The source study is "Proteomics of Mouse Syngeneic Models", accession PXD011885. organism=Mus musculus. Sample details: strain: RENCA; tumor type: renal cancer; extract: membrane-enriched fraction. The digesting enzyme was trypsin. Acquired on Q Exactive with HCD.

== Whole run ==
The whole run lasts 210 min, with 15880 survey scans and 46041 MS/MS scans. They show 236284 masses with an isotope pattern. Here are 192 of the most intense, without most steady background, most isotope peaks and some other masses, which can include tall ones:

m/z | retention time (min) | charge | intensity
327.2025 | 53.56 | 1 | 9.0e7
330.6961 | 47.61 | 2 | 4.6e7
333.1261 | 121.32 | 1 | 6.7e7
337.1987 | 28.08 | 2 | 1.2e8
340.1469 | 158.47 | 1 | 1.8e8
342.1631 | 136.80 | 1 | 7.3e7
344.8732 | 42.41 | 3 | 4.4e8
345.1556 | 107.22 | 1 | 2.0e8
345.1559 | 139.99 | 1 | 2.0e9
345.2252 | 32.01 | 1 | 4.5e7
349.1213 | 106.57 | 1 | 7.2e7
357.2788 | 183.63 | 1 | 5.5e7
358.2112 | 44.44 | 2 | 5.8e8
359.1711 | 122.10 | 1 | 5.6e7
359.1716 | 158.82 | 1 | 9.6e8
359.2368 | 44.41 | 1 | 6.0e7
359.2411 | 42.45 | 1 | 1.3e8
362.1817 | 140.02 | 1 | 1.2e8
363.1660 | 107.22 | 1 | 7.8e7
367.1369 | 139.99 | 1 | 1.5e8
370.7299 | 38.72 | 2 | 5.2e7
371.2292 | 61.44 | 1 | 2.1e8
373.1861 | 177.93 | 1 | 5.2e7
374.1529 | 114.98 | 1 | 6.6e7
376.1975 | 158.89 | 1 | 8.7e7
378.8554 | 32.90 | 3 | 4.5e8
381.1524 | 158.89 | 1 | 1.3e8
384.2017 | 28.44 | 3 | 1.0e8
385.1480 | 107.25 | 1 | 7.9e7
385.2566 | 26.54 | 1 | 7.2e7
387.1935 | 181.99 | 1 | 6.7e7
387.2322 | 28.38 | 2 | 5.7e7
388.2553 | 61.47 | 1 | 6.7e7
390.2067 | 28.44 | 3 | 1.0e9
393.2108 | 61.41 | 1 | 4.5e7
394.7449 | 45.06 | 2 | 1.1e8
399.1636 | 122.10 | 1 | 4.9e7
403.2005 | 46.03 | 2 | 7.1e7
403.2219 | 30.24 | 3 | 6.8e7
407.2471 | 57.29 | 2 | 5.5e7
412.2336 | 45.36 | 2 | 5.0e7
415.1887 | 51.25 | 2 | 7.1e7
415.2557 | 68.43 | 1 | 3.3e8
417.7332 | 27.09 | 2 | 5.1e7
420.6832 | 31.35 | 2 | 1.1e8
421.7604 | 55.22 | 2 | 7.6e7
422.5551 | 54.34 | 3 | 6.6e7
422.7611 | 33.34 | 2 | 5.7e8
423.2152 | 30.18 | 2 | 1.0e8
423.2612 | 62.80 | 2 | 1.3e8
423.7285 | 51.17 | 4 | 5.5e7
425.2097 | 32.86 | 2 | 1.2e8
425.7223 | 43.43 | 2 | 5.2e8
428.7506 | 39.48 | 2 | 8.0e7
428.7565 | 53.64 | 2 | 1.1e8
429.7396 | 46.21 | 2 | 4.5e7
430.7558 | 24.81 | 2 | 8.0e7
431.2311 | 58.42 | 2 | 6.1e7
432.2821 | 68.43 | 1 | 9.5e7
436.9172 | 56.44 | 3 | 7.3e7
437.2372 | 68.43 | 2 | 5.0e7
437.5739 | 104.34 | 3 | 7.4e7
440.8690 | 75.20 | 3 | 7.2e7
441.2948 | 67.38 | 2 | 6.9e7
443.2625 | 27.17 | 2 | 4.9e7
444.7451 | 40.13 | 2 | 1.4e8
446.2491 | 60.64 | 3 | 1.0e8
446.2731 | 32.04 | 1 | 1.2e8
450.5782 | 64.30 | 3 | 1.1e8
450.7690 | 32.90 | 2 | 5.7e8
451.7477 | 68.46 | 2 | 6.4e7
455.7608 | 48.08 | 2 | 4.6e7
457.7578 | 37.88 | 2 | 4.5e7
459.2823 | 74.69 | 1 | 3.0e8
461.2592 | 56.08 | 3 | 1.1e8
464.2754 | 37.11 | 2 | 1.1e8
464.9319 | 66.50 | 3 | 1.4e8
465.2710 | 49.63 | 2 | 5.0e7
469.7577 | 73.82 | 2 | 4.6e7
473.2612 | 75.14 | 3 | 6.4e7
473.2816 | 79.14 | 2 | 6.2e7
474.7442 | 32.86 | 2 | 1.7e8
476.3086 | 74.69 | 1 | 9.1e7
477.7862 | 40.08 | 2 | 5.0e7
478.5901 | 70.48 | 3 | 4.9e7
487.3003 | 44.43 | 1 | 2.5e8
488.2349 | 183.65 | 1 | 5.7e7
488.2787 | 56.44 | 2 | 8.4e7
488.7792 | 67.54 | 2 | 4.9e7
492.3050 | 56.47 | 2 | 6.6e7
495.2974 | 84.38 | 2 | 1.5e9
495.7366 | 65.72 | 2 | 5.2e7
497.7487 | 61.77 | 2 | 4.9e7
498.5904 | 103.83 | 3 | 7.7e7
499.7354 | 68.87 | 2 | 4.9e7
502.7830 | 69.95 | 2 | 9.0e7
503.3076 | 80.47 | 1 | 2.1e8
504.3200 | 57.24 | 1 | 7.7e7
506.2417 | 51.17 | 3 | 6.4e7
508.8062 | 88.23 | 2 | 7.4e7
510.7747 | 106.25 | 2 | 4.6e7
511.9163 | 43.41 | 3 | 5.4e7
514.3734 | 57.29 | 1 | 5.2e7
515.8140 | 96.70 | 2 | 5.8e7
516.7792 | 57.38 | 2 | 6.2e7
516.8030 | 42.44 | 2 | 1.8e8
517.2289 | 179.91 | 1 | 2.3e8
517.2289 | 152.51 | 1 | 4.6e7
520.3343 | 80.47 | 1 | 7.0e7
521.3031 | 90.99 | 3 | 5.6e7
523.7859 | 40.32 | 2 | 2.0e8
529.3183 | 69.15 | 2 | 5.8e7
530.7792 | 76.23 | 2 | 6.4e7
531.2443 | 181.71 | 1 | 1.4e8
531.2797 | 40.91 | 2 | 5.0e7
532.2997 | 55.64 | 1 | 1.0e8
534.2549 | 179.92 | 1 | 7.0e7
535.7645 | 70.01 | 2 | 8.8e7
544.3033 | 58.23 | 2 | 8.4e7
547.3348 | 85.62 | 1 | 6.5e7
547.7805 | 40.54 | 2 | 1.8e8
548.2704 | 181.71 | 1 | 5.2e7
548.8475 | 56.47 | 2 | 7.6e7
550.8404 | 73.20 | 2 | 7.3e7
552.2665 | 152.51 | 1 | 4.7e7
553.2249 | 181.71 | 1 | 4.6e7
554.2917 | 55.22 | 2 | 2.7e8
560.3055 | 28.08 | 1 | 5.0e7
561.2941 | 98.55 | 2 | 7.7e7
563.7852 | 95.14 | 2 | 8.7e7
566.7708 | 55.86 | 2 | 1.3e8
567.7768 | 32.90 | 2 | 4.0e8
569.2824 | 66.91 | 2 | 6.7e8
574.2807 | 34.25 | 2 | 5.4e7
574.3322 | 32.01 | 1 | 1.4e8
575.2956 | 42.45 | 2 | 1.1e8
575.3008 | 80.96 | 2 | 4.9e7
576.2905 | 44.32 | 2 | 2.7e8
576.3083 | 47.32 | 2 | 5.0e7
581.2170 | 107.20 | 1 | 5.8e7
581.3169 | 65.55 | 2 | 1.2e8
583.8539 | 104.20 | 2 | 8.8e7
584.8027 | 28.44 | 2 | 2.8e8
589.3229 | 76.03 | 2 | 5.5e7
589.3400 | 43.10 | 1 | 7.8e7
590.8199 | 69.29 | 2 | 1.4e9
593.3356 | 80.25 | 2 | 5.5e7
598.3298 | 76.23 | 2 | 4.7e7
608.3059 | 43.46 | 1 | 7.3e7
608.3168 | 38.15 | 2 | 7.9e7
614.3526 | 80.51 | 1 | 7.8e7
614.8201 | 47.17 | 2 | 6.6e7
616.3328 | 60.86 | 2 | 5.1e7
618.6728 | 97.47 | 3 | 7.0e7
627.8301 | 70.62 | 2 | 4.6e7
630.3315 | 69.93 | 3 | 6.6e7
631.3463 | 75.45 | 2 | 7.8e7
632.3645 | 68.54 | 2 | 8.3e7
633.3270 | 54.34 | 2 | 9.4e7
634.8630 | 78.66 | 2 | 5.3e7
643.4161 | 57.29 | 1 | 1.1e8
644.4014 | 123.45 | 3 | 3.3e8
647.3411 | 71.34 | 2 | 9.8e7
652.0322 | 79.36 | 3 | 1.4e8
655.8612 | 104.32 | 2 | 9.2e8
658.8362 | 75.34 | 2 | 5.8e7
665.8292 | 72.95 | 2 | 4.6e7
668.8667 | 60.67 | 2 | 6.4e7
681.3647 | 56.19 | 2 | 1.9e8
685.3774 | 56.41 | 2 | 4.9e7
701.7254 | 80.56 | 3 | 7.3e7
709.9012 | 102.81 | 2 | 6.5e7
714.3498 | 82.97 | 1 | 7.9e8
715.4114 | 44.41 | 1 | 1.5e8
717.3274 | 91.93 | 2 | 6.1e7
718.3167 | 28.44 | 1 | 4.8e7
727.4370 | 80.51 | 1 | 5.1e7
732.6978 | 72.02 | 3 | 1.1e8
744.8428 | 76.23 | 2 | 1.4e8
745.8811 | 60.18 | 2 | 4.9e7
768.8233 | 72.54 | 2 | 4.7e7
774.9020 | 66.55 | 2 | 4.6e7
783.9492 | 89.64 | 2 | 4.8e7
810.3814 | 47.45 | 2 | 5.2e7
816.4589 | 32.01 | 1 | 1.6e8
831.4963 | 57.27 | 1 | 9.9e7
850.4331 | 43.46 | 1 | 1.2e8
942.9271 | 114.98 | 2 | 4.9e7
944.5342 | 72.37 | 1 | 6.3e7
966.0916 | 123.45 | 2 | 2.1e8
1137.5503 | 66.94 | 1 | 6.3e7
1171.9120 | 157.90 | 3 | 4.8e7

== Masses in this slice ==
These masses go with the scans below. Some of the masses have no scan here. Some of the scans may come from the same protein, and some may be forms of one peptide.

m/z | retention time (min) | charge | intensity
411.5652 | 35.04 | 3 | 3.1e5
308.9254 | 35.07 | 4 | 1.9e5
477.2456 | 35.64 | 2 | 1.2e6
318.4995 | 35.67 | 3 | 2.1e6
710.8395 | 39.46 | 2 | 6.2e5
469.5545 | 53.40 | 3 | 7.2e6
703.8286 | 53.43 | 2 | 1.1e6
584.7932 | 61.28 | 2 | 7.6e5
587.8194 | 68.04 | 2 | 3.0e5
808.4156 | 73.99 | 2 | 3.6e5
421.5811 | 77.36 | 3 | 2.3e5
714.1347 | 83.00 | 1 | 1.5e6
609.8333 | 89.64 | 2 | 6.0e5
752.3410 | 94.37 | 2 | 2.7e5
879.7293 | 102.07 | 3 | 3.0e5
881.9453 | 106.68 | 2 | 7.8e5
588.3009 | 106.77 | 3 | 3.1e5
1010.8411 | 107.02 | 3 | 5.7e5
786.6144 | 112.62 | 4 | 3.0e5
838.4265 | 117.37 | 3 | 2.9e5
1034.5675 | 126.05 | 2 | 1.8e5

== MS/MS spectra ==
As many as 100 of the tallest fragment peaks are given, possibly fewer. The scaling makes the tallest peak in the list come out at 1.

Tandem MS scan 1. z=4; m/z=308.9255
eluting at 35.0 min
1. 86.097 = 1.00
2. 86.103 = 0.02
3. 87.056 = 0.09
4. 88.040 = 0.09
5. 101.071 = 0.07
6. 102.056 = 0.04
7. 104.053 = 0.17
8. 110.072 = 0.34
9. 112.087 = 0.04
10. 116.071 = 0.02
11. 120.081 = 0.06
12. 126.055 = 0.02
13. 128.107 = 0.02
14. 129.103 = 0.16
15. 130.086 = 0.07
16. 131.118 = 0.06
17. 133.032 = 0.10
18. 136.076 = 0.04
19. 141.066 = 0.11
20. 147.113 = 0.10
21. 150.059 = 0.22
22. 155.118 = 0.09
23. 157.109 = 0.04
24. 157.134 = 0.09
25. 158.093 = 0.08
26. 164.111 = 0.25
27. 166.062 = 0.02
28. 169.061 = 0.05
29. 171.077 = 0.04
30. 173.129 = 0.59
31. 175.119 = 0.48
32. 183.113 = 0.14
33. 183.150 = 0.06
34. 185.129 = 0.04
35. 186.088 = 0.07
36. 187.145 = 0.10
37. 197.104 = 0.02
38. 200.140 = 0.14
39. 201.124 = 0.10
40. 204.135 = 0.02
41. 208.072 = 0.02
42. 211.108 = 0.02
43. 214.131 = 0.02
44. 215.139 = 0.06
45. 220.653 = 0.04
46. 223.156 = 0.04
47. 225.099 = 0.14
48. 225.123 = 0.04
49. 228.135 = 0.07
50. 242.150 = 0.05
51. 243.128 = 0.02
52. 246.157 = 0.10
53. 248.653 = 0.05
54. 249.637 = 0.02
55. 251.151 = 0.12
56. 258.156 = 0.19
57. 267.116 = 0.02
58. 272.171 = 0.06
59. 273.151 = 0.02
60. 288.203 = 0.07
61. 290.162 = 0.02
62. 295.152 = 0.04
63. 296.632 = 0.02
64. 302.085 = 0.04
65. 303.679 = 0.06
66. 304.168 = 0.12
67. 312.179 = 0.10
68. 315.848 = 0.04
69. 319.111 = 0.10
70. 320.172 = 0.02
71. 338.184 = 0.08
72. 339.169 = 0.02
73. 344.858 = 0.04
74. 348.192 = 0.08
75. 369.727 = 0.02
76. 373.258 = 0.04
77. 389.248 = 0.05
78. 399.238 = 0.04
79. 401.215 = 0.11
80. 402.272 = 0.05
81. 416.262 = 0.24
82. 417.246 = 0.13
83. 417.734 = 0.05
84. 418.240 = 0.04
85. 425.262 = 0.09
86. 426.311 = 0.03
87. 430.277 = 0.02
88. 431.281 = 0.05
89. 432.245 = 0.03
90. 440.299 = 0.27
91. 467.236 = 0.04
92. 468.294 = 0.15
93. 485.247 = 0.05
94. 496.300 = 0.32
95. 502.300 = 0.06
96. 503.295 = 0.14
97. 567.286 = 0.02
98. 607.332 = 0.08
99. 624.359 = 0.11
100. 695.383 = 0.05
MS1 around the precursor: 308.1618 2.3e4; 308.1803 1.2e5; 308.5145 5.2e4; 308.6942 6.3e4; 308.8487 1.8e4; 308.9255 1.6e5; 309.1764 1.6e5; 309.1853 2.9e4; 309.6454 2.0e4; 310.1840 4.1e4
Fragment assignments: 86.097 [Imm-L/I]; 173.129 [a_2]; 110.072 [Imm-H]; 129.103 [y_1-H2O]; 183.113 [b_2-H2O]; 147.113 [y_1]; 201.124 [b_2]; 87.056 [Imm-N]; 348.192 [y_3]; 338.184 [internal LSH]; 130.086 [y_1-NH3]; 485.247 [y_4]; 695.383 [y_6]; 315.848 [y_8 3+]; 344.858 [y_9 3+]; 467.236 [y_4-H2O]; 320.172 [internal LSH-H2O]; 243.128 [y_4 2+]
First choice: SLSHLPLHSNK
Assignment confidence: 0.99
Source protein: Transmembrane protein 106B (Tmem106b, Q80X71)

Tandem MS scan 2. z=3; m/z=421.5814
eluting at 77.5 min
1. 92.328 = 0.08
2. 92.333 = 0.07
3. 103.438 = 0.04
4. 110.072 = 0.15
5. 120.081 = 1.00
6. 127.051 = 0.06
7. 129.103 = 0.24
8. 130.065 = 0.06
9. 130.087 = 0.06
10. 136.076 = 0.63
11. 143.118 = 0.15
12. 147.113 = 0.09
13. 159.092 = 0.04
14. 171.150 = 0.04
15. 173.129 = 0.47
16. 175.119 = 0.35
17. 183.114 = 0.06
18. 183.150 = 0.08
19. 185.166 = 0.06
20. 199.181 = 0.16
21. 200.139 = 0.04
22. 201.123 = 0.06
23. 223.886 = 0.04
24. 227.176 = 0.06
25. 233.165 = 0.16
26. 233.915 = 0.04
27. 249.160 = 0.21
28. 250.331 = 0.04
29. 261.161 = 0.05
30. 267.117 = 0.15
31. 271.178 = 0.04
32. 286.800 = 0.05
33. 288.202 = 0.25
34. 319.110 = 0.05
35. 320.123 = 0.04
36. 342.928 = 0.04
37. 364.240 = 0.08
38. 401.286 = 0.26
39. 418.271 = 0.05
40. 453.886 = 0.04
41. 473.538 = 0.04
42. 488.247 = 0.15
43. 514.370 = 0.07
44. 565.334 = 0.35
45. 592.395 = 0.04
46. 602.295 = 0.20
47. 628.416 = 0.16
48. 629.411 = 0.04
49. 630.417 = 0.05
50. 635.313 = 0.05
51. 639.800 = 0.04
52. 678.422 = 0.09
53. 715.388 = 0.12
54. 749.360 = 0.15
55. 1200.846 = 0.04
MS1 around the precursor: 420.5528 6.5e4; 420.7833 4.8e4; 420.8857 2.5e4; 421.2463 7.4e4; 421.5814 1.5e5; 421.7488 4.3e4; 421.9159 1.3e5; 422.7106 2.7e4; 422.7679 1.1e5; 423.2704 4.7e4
Fragment assignments: 120.081 [Imm-F]; 175.119 [y_1]; 401.286 [y_3]; 288.202 [y_2]; 628.416 [y_5]; 749.360 [b_6]; 488.247 [b_4]; 514.370 [y_4]; 635.313 [b_5]; 271.178 [y_2-NH3]
First choice: TRETFNLLLR
Assignment confidence: 0.99
Source protein: Dehydrogenase/reductase SDR family member 13 (Dhrs13, Q5SS80)

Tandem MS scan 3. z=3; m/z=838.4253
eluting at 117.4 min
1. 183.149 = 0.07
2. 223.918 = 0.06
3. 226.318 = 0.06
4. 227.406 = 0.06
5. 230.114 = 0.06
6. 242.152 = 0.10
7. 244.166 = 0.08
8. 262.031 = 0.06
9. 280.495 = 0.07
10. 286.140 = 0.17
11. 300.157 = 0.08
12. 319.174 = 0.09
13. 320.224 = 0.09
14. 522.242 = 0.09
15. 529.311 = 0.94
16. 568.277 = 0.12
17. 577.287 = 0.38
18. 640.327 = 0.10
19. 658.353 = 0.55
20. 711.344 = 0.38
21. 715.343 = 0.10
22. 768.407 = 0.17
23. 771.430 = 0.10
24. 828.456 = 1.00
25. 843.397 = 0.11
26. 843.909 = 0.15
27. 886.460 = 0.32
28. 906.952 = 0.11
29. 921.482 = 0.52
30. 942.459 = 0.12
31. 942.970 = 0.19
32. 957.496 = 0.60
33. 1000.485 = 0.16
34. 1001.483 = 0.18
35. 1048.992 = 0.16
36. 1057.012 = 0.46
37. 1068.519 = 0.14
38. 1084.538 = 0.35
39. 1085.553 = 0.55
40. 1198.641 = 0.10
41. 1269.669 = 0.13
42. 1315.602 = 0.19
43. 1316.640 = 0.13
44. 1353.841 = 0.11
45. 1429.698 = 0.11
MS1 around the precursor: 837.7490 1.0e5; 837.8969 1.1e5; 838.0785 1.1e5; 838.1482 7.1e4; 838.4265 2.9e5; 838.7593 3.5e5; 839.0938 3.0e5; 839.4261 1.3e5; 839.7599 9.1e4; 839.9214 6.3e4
Fragment assignments: 828.456 [y_8]; 529.311 [y_5]; 957.496 [y_9]; 658.353 [y_6]; 1085.553 [y_10]; 921.482 [b_10]; 711.344 [b_8]; 1084.538 [b_11]; 1315.602 [b_13]; 1068.519 [y_10-NH3]; 1269.669 [y_12]; 1429.698 [y_13]; 1198.641 [y_11]; 771.430 [y_7]; 319.174 [y_3]; 300.157 [internal EGI]; 230.114 [internal QT]
First choice: APQGGAQTPLYC[+57.0215]ALQEGIEPLSGR
Assignment confidence: 0.99
Source protein: Dehydrogenase/reductase SDR family member 13 (Dhrs13, Q5SS80)

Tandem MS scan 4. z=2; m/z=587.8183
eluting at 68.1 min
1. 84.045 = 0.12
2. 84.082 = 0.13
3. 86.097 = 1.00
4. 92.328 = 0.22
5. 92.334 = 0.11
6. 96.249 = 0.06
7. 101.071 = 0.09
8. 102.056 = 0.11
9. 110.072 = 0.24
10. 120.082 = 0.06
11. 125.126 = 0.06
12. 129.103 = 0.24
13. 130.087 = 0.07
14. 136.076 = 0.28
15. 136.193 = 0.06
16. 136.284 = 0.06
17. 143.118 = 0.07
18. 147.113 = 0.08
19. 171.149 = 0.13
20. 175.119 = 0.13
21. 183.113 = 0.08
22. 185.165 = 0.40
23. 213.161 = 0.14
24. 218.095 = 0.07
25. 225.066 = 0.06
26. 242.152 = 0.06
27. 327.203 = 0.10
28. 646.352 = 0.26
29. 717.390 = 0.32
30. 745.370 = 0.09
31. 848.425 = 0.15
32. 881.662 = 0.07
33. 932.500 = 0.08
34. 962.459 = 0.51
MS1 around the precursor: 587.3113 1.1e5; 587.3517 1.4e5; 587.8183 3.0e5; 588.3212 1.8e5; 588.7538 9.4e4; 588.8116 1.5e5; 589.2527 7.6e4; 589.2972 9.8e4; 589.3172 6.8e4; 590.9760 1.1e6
Fragment assignments: 86.097 [Imm-L/I]; 185.165 [a_2]; 717.390 [y_6]; 646.352 [y_5]; 848.425 [y_7]; 213.161 [b_2]; 175.119 [y_1]; 84.045 [Imm-E-H2O]; 102.056 [Imm-E]; 327.203 [b_3]; 101.071 [Imm-Q]; 242.152 [internal IQ]
First choice: VLNMAEIQTR
Assignment confidence: 0.99
Source protein: Patatin-like phospholipase domain-containing protein 7 (Pnpla7, A2AJ88)

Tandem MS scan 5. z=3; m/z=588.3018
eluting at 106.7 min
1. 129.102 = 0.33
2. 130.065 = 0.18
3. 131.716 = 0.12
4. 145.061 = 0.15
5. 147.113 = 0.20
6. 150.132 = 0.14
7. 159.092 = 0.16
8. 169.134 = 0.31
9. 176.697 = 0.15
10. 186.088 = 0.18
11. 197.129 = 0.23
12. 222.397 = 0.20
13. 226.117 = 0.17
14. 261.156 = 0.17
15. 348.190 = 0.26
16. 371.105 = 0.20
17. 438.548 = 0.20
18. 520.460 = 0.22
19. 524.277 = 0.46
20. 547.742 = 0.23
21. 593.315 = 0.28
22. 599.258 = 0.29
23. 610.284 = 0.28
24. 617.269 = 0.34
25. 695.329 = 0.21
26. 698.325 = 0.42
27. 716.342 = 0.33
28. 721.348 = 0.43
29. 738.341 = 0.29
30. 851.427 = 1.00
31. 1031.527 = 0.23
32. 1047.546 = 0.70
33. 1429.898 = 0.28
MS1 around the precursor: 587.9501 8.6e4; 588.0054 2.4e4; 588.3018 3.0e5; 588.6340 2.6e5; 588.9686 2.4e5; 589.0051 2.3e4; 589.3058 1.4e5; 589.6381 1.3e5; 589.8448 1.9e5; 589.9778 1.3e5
Fragment assignments: 851.427 [y_7]; 1047.546 [y_9]; 524.277 [y_9 2+]; 698.325 [b_7-H2O]; 617.269 [b_6]; 129.102 [y_1-H2O]; 716.342 [b_7]; 169.134 [internal VP-CO]; 738.341 [y_6]; 599.258 [b_6-H2O]; 610.284 [y_5]; 348.190 [y_3]; 197.129 [internal VP]; 147.113 [y_1]; 186.088 [internal GQ]; 261.156 [y_2]; 159.092 [Imm-W]; 145.061 [b_2]
First choice: SGTGQWVPVLQDFSNK
Assignment confidence: 0.99
Source protein: T-cell immunomodulatory protein (Itfg1, Q99KW9)

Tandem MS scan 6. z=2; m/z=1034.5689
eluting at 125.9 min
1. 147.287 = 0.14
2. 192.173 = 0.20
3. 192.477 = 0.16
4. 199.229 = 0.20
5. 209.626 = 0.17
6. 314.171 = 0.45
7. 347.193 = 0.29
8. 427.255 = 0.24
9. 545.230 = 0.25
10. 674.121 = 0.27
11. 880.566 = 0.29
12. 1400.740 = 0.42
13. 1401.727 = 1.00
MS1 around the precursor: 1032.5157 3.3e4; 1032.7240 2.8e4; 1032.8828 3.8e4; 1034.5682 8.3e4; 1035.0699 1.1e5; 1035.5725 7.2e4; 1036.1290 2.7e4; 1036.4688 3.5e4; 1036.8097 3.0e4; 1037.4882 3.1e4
Fragment assignments: 314.171 [b_3]; 1400.740 [y_13]; 347.193 [y_3]; 427.255 [b_4]
First choice: LEALLQGGEVEEVILQAEK
Assignment confidence: 0.60
Source protein: NADH dehydrogenase [ubiquinone] 1 alpha subcomplex subunit 5 (Ndufa5, Q9CPP6), if the peptide is right

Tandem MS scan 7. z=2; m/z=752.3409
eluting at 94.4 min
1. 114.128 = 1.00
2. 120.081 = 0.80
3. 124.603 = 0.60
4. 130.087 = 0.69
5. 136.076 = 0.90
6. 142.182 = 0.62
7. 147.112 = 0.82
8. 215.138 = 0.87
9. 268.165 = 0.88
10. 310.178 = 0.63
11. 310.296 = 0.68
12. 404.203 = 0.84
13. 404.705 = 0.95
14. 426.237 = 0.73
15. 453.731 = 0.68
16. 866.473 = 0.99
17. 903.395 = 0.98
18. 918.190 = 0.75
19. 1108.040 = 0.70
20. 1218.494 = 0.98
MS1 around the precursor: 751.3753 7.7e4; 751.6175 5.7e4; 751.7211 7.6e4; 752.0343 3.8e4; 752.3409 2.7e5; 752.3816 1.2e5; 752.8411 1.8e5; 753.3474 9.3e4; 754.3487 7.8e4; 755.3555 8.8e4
Fragment assignments: 1218.494 [y_10]; 903.395 [y_7]; 136.076 [Imm-Y]; 268.165 [b_3-H2O]; 215.138 [internal TL]; 147.112 [y_1]; 120.081 [Imm-F]; 130.087 [y_1-NH3]; 310.178 [y_2]
First choice: ATLDAEEMADFYK
Assignment confidence: 0.90
Source protein: Cytochrome c oxidase assembly factor 8 (Coa8, Q9CQW7)

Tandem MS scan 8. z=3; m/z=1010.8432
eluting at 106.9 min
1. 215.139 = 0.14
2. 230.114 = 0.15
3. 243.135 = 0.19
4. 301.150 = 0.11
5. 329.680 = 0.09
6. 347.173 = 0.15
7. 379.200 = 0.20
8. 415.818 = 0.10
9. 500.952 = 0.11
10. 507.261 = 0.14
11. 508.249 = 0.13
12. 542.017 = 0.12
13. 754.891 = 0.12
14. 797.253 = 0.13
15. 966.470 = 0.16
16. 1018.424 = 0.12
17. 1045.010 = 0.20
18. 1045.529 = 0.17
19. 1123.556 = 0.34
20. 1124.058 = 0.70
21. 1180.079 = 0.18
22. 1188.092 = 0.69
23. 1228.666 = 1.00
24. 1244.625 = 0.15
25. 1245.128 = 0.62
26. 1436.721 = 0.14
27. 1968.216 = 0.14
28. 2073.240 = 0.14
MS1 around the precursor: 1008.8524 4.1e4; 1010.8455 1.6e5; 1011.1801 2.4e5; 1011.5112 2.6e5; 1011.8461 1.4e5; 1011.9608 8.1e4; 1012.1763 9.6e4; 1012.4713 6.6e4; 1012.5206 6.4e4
Fragment assignments: 1228.666 [y_11]; 1124.058 [y_21 2+ iso1]; 1188.092 [y_22 2+]; 1123.556 [y_21 2+]; 243.135 [b_2]; 966.470 [y_17 2+]; 1244.625 [y_23 2+]; 230.114 [internal TQ]; 215.139 [a_2]; 301.150 [internal ATQ]
First choice: ELATQLEGTGVTC[+57.0215]YAAHPGPVNSELFLR
Assignment confidence: 0.60
Source protein: Dehydrogenase/reductase SDR family member 13 (Dhrs13, Q5SS80), if the peptide is right

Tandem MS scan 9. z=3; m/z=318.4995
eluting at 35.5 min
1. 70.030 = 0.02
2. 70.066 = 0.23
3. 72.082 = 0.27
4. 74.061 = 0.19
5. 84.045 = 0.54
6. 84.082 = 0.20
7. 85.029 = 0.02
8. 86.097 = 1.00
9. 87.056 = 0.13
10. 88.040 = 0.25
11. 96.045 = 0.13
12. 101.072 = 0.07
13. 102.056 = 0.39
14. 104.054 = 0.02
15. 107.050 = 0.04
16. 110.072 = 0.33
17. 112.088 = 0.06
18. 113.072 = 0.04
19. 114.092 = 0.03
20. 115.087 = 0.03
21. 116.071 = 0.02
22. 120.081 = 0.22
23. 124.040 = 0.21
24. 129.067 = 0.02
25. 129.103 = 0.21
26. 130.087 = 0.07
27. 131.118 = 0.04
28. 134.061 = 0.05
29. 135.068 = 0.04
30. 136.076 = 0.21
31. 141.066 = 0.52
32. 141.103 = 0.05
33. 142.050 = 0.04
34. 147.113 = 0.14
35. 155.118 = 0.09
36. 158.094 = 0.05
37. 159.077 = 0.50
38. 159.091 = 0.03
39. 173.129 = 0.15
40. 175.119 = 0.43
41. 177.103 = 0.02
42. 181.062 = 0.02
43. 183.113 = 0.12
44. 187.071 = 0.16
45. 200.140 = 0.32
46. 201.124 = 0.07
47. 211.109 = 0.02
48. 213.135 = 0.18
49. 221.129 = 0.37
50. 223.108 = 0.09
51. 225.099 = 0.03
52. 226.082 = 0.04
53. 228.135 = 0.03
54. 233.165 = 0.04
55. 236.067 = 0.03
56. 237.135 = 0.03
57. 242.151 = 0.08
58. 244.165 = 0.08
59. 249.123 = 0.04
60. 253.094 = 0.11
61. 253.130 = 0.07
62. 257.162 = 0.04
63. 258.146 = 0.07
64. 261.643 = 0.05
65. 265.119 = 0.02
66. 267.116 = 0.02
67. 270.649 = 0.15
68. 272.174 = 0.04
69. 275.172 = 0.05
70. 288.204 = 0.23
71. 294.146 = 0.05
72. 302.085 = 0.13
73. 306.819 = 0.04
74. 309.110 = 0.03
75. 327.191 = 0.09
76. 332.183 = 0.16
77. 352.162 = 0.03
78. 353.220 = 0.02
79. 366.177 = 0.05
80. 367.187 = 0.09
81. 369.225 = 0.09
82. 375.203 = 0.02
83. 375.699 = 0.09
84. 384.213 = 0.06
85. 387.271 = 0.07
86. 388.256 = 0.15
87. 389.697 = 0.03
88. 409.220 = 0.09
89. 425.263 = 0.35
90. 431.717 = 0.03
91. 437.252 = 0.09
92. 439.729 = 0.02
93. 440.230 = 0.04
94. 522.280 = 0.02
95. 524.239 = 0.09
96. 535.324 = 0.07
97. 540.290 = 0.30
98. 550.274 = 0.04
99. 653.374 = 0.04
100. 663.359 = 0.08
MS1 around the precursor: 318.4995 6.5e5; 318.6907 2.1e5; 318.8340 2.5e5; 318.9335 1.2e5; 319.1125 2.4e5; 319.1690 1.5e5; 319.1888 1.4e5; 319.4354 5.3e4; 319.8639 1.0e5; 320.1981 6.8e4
Fragment assignments: 86.097 [Imm-L/I]; 84.045 [Imm-E-H2O]; 159.077 [a_2]; 175.119 [y_1]; 102.056 [Imm-E]; 425.263 [y_3]; 110.072 [Imm-H]; 540.290 [y_4]; 88.040 [Imm-D]; 288.204 [y_2]; 213.135 [y_3 2+]; 187.071 [b_2]; 270.649 [y_4 2+]; 87.056 [Imm-N]; 327.191 [y_5 2+]; 375.699 [y_6-NH3 2+]; 384.213 [y_6 2+]; 112.088 [Imm-R-NH3]; 158.094 [y_1-NH3]; 261.643 [y_4-H2O 2+]; 366.177 [internal LDH]; 653.374 [y_5]; 439.729 [y_7-H2O 2+]; 522.280 [y_4-H2O]; 375.203 [y_6-H2O 2+]
First choice: GENLDHLR
Assignment confidence: 0.99
Source protein: Vesicle-associated membrane protein 8 (Vamp8, O70404)

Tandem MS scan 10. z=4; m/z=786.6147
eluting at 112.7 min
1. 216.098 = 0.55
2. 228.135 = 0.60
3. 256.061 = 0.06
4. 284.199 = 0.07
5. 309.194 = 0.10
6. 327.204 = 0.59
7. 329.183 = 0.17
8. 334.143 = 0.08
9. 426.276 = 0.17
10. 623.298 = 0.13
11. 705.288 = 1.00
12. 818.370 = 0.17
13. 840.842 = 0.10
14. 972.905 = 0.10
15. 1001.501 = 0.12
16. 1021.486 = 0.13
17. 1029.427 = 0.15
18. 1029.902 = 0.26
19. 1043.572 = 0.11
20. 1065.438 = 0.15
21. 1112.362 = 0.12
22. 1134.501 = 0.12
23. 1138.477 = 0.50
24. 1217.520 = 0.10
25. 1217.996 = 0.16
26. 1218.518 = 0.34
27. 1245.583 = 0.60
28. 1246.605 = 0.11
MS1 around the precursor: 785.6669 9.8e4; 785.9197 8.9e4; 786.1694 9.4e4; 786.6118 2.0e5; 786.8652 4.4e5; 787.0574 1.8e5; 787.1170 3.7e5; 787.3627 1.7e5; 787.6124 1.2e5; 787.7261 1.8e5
Fragment assignments: 705.288 [y_6]; 228.135 [b_2]; 327.204 [b_3]; 216.098 [internal QS]; 1138.477 [y_20 2+]; 426.276 [b_4]; 818.370 [y_7]; 1029.427 [y_18 2+]; 309.194 [b_3-H2O]; 1217.520 [y_22 2+]; 334.143 [internal FAD]
First choice: NLVVVGQSAFADFDGDGHMDHLLPGC[+57.0215]EDK
Assignment confidence: 0.90
Source protein: T-cell immunomodulatory protein (Itfg1, Q99KW9)

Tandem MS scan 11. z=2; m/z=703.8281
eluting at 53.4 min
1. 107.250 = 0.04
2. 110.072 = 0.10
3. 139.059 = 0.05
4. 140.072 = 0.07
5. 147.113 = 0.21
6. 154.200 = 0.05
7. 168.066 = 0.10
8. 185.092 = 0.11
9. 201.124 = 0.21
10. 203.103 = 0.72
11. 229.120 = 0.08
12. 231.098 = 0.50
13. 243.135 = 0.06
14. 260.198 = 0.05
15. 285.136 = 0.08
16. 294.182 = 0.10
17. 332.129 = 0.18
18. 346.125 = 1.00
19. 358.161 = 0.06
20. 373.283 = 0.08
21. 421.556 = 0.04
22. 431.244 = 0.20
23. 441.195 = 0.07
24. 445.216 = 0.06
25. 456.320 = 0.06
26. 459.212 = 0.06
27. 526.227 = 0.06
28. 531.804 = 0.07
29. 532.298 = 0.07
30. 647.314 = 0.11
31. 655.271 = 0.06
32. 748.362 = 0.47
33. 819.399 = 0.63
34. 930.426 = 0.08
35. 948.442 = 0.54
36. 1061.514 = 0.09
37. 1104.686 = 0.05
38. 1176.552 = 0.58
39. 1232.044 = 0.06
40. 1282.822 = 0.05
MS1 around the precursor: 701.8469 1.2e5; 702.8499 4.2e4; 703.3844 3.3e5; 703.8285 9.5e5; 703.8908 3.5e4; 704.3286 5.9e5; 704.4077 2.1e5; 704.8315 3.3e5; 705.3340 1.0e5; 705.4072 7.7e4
Fragment assignments: 346.125 [b_3]; 203.103 [a_2]; 819.399 [y_7]; 1176.552 [y_10]; 948.442 [y_8]; 231.098 [b_2]; 748.362 [y_6]; 147.113 [y_1]; 201.124 [internal DL-CO]; 431.244 [y_3]; 647.314 [y_5]; 110.072 [Imm-H]; 294.182 [y_2]; 285.136 [internal HF]; 930.426 [y_8-H2O]; 229.120 [internal DL]; 441.195 [b_4-H2O]; 243.135 [internal LE]; 459.212 [b_4]; 358.161 [internal EDL]
First choice: TEDLEATSEHFK
Assignment confidence: 0.99
Source protein: Vesicle-associated membrane protein 8 (Vamp8, O70404)

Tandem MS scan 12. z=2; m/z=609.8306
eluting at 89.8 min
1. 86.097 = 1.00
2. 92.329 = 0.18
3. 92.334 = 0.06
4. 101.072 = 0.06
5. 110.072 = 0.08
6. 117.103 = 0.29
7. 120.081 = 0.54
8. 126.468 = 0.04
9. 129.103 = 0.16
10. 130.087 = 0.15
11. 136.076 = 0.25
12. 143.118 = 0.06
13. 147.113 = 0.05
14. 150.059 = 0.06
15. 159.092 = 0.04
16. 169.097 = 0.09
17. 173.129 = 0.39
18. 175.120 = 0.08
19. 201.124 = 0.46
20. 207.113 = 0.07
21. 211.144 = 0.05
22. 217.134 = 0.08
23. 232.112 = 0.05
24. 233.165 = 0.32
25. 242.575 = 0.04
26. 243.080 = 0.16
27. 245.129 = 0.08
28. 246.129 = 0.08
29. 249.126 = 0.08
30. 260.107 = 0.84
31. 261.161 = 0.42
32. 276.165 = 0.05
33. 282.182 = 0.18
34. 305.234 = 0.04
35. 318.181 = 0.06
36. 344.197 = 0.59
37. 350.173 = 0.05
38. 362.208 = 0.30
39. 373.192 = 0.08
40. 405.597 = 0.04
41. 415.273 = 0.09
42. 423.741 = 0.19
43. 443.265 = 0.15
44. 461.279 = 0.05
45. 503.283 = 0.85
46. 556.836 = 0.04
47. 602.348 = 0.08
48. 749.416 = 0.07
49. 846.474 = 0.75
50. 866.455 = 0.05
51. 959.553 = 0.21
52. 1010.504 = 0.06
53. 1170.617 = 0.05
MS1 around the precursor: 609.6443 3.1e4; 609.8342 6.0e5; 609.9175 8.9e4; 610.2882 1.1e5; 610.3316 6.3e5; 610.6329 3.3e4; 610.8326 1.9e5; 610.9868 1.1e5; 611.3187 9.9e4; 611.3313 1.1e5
Fragment assignments: 86.097 [Imm-L/I]; 503.283 [y_5]; 260.107 [b_2]; 846.474 [y_8]; 344.197 [internal PFV]; 120.081 [Imm-F]; 959.553 [y_9]; 423.741 [y_8 2+]; 129.103 [y_1-H2O]; 130.087 [y_1-NH3]; 169.097 [internal PA]; 602.348 [y_6]; 217.134 [internal PF-CO]; 245.129 [internal PF]; 373.192 [b_3]; 749.416 [y_7]; 232.112 [a_2]; 147.113 [y_1]; 211.144 [internal LP]; 866.455 [b_8-H2O]
First choice: VC[+57.0215]LPFVPATSK
Assignment confidence: 0.90
Source protein: ATP synthase subunit C lysine N-methyltransferase (Atpsckmt, Q9D1Z3)

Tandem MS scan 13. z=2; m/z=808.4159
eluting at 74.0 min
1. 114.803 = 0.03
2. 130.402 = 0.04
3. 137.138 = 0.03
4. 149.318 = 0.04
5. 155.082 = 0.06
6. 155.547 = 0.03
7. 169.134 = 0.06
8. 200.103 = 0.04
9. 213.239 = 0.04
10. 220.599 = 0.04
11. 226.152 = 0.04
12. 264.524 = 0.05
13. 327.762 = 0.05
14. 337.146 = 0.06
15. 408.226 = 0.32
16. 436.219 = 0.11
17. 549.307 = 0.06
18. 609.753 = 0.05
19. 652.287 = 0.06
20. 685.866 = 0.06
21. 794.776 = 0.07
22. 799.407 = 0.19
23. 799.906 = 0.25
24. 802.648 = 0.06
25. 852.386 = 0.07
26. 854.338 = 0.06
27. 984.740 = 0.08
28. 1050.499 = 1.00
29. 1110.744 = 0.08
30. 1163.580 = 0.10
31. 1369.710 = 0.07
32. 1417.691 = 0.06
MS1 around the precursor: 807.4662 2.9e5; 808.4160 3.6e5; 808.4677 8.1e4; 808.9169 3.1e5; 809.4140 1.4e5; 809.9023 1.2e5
Fragment assignments: 1050.499 [y_10]; 799.906 [precursor-NH3 2+]; 799.407 [precursor-H2O 2+]; 436.219 [b_5-NH3]; 1163.580 [y_11]; 852.386 [y_8]; 652.287 [y_6]; 155.082 [internal GP]; 337.146 [b_4-NH3]; 549.307 [b_6-NH3]; 200.103 [b_2]
First choice: QAGPVLPTSLESDSSK
Assignment confidence: 0.90
Source protein: ATP synthase subunit C lysine N-methyltransferase (Atpsckmt, Q9D1Z3)

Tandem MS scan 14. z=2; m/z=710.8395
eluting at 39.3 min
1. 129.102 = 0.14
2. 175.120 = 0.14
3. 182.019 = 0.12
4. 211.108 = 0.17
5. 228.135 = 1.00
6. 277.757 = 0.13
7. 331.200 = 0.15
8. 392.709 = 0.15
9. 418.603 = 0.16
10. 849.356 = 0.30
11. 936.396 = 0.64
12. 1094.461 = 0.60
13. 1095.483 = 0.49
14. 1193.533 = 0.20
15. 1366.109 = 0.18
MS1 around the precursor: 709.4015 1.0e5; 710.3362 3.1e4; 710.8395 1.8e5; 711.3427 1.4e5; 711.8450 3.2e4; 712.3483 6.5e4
Fragment assignments: 228.135 [b_2]; 936.396 [y_9]; 1094.461 [y_11]; 849.356 [y_8]; 1193.533 [y_12]; 211.108 [b_2-NH3]; 175.120 [y_1]
First choice: LNVGTSGSSDQEAR
Assignment confidence: 0.90
Source protein: Serine protease HTRA2, mitochondrial (Htra2, Q9JIY5)

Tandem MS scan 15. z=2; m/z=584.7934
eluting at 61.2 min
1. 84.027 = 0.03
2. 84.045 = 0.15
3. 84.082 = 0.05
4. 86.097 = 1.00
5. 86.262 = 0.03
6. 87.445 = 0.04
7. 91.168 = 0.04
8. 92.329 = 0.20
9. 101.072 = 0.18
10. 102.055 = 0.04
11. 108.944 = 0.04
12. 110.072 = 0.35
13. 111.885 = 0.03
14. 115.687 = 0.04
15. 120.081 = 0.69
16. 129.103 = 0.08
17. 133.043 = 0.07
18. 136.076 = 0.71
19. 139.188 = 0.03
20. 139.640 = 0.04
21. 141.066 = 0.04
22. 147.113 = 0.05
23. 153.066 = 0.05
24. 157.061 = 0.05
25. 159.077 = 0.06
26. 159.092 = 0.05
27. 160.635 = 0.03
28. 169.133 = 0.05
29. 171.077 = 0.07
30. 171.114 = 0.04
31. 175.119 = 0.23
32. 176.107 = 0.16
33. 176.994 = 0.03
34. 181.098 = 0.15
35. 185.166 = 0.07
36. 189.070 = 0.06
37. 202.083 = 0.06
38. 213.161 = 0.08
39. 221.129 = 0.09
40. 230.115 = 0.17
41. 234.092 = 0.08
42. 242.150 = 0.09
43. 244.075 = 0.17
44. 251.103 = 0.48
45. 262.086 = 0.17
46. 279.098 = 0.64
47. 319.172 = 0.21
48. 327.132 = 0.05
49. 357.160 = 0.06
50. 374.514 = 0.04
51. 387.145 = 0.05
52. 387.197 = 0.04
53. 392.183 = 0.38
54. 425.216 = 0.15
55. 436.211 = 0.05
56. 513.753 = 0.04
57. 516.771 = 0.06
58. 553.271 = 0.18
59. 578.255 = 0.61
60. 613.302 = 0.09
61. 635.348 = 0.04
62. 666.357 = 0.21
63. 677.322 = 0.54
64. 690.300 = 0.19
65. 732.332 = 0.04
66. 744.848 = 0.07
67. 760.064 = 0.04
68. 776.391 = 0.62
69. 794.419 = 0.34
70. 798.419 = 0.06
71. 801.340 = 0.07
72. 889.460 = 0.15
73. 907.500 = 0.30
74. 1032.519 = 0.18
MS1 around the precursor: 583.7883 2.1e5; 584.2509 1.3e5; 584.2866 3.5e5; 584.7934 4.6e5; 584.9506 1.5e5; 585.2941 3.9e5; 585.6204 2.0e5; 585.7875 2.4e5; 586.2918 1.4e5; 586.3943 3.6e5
Fragment assignments: 86.097 [Imm-L/I]; 136.076 [Imm-Y]; 794.419 [y_6]; 907.500 [y_7]; 175.119 [y_1]; 666.357 [y_5]; 101.072 [Imm-Q]; 553.271 [y_4]; 262.086 [b_2]; 244.075 [b_2-H2O]; 425.216 [y_3]; 84.045 [Imm-Q-NH3]; 234.092 [a_2]; 133.043 [a_1]; 357.160 [b_3-H2O]
First choice: C[+57.0215]TIQLQSYR
Assignment confidence: 0.95
Source protein: Probable proton-coupled zinc antiporter SLC30A4 (Slc30a4, O35149)

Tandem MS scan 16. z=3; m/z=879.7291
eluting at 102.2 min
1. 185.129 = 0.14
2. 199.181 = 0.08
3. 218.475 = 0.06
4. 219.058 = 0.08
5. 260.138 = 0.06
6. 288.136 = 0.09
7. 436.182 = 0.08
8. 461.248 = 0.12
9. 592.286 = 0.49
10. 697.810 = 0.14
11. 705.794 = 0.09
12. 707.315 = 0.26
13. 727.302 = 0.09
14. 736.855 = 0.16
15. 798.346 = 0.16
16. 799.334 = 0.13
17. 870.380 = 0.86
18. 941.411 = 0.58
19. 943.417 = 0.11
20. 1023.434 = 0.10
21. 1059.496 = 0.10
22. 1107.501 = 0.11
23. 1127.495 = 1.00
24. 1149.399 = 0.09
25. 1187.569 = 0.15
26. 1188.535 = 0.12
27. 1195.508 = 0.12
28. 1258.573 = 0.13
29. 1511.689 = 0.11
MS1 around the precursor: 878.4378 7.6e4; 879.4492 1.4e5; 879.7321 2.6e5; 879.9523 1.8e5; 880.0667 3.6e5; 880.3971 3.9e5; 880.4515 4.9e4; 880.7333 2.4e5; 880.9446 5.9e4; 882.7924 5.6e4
Fragment assignments: 1127.495 [y_9]; 870.380 [y_7]; 941.411 [y_8]; 592.286 [y_5]; 707.315 [y_6]; 461.248 [y_4]; 1023.434 [b_18 2+]; 288.136 [b_2]; 260.138 [a_2]
First choice: WTPDHTTGEGIDTVWAYDMSAQR
Assignment confidence: 0.90
Source protein: ATP synthase subunit C lysine N-methyltransferase (Atpsckmt, Q9D1Z3)

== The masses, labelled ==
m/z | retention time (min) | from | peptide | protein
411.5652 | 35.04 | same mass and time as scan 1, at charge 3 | SLSHLPLHSNK | Tmem106b
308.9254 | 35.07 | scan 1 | SLSHLPLHSNK | Tmem106b
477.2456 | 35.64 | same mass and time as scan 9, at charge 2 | GENLDHLR | Vamp8
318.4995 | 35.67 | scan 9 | GENLDHLR | Vamp8
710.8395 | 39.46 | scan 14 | LNVGTSGSSDQEAR | Htra2
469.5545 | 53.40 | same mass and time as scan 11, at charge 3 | TEDLEATSEHFK | Vamp8
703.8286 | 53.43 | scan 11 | TEDLEATSEHFK | Vamp8
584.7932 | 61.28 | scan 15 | C[+57.0215]TIQLQSYR | Slc30a4
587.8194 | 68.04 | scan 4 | VLNMAEIQTR | Pnpla7
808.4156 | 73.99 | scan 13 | QAGPVLPTSLESDSSK | Atpsckmt
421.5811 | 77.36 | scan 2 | TRETFNLLLR | Dhrs13
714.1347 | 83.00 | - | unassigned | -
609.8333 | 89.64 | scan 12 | VC[+57.0215]LPFVPATSK | Atpsckmt
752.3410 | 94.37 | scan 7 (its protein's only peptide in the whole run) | ATLDAEEMADFYK | Coa8 (rests on one peptide)
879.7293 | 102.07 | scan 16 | WTPDHTTGEGIDTVWAYDMSAQR | Atpsckmt
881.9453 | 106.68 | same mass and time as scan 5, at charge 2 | SGTGQWVPVLQDFSNK | Itfg1
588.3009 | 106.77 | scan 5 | SGTGQWVPVLQDFSNK | Itfg1
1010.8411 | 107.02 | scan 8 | ELATQLEGTGVTC[+57.0215]YAAHPGPVNSELFLR (uncertain) | Dhrs13, if the peptide is right
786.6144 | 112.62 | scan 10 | NLVVVGQSAFADFDGDGHMDHLLPGC[+57.0215]EDK | Itfg1
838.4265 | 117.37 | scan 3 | APQGGAQTPLYC[+57.0215]ALQEGIEPLSGR | Dhrs13
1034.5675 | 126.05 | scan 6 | LEALLQGGEVEEVILQAEK (uncertain) | Ndufa5, if the peptide is right

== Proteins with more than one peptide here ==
- Scans 2 and 3: 2 peptides of Dehydrogenase/reductase SDR family member 13 (Dhrs13, Q5SS80). These scans cover residues 131-140 and 257-280 of its 376 residues. Scan 8 may belong here too.
- Scans 5 and 10: 2 peptides of T-cell immunomodulatory protein (Itfg1, Q99KW9). These scans cover residues 253-281 and 293-308 of its 610 residues.
- Scans 9 and 11: 2 peptides of Vesicle-associated membrane protein 8 (Vamp8, O70404). These scans cover residues 38-45 and 48-59 of its 101 residues.
- Scans 12, 13 and 16: 3 peptides of ATP synthase subunit C lysine N-methyltransferase (Atpsckmt, Q9D1Z3). These scans cover residues 12-27, 61-71 and 188-210 of its 247 residues.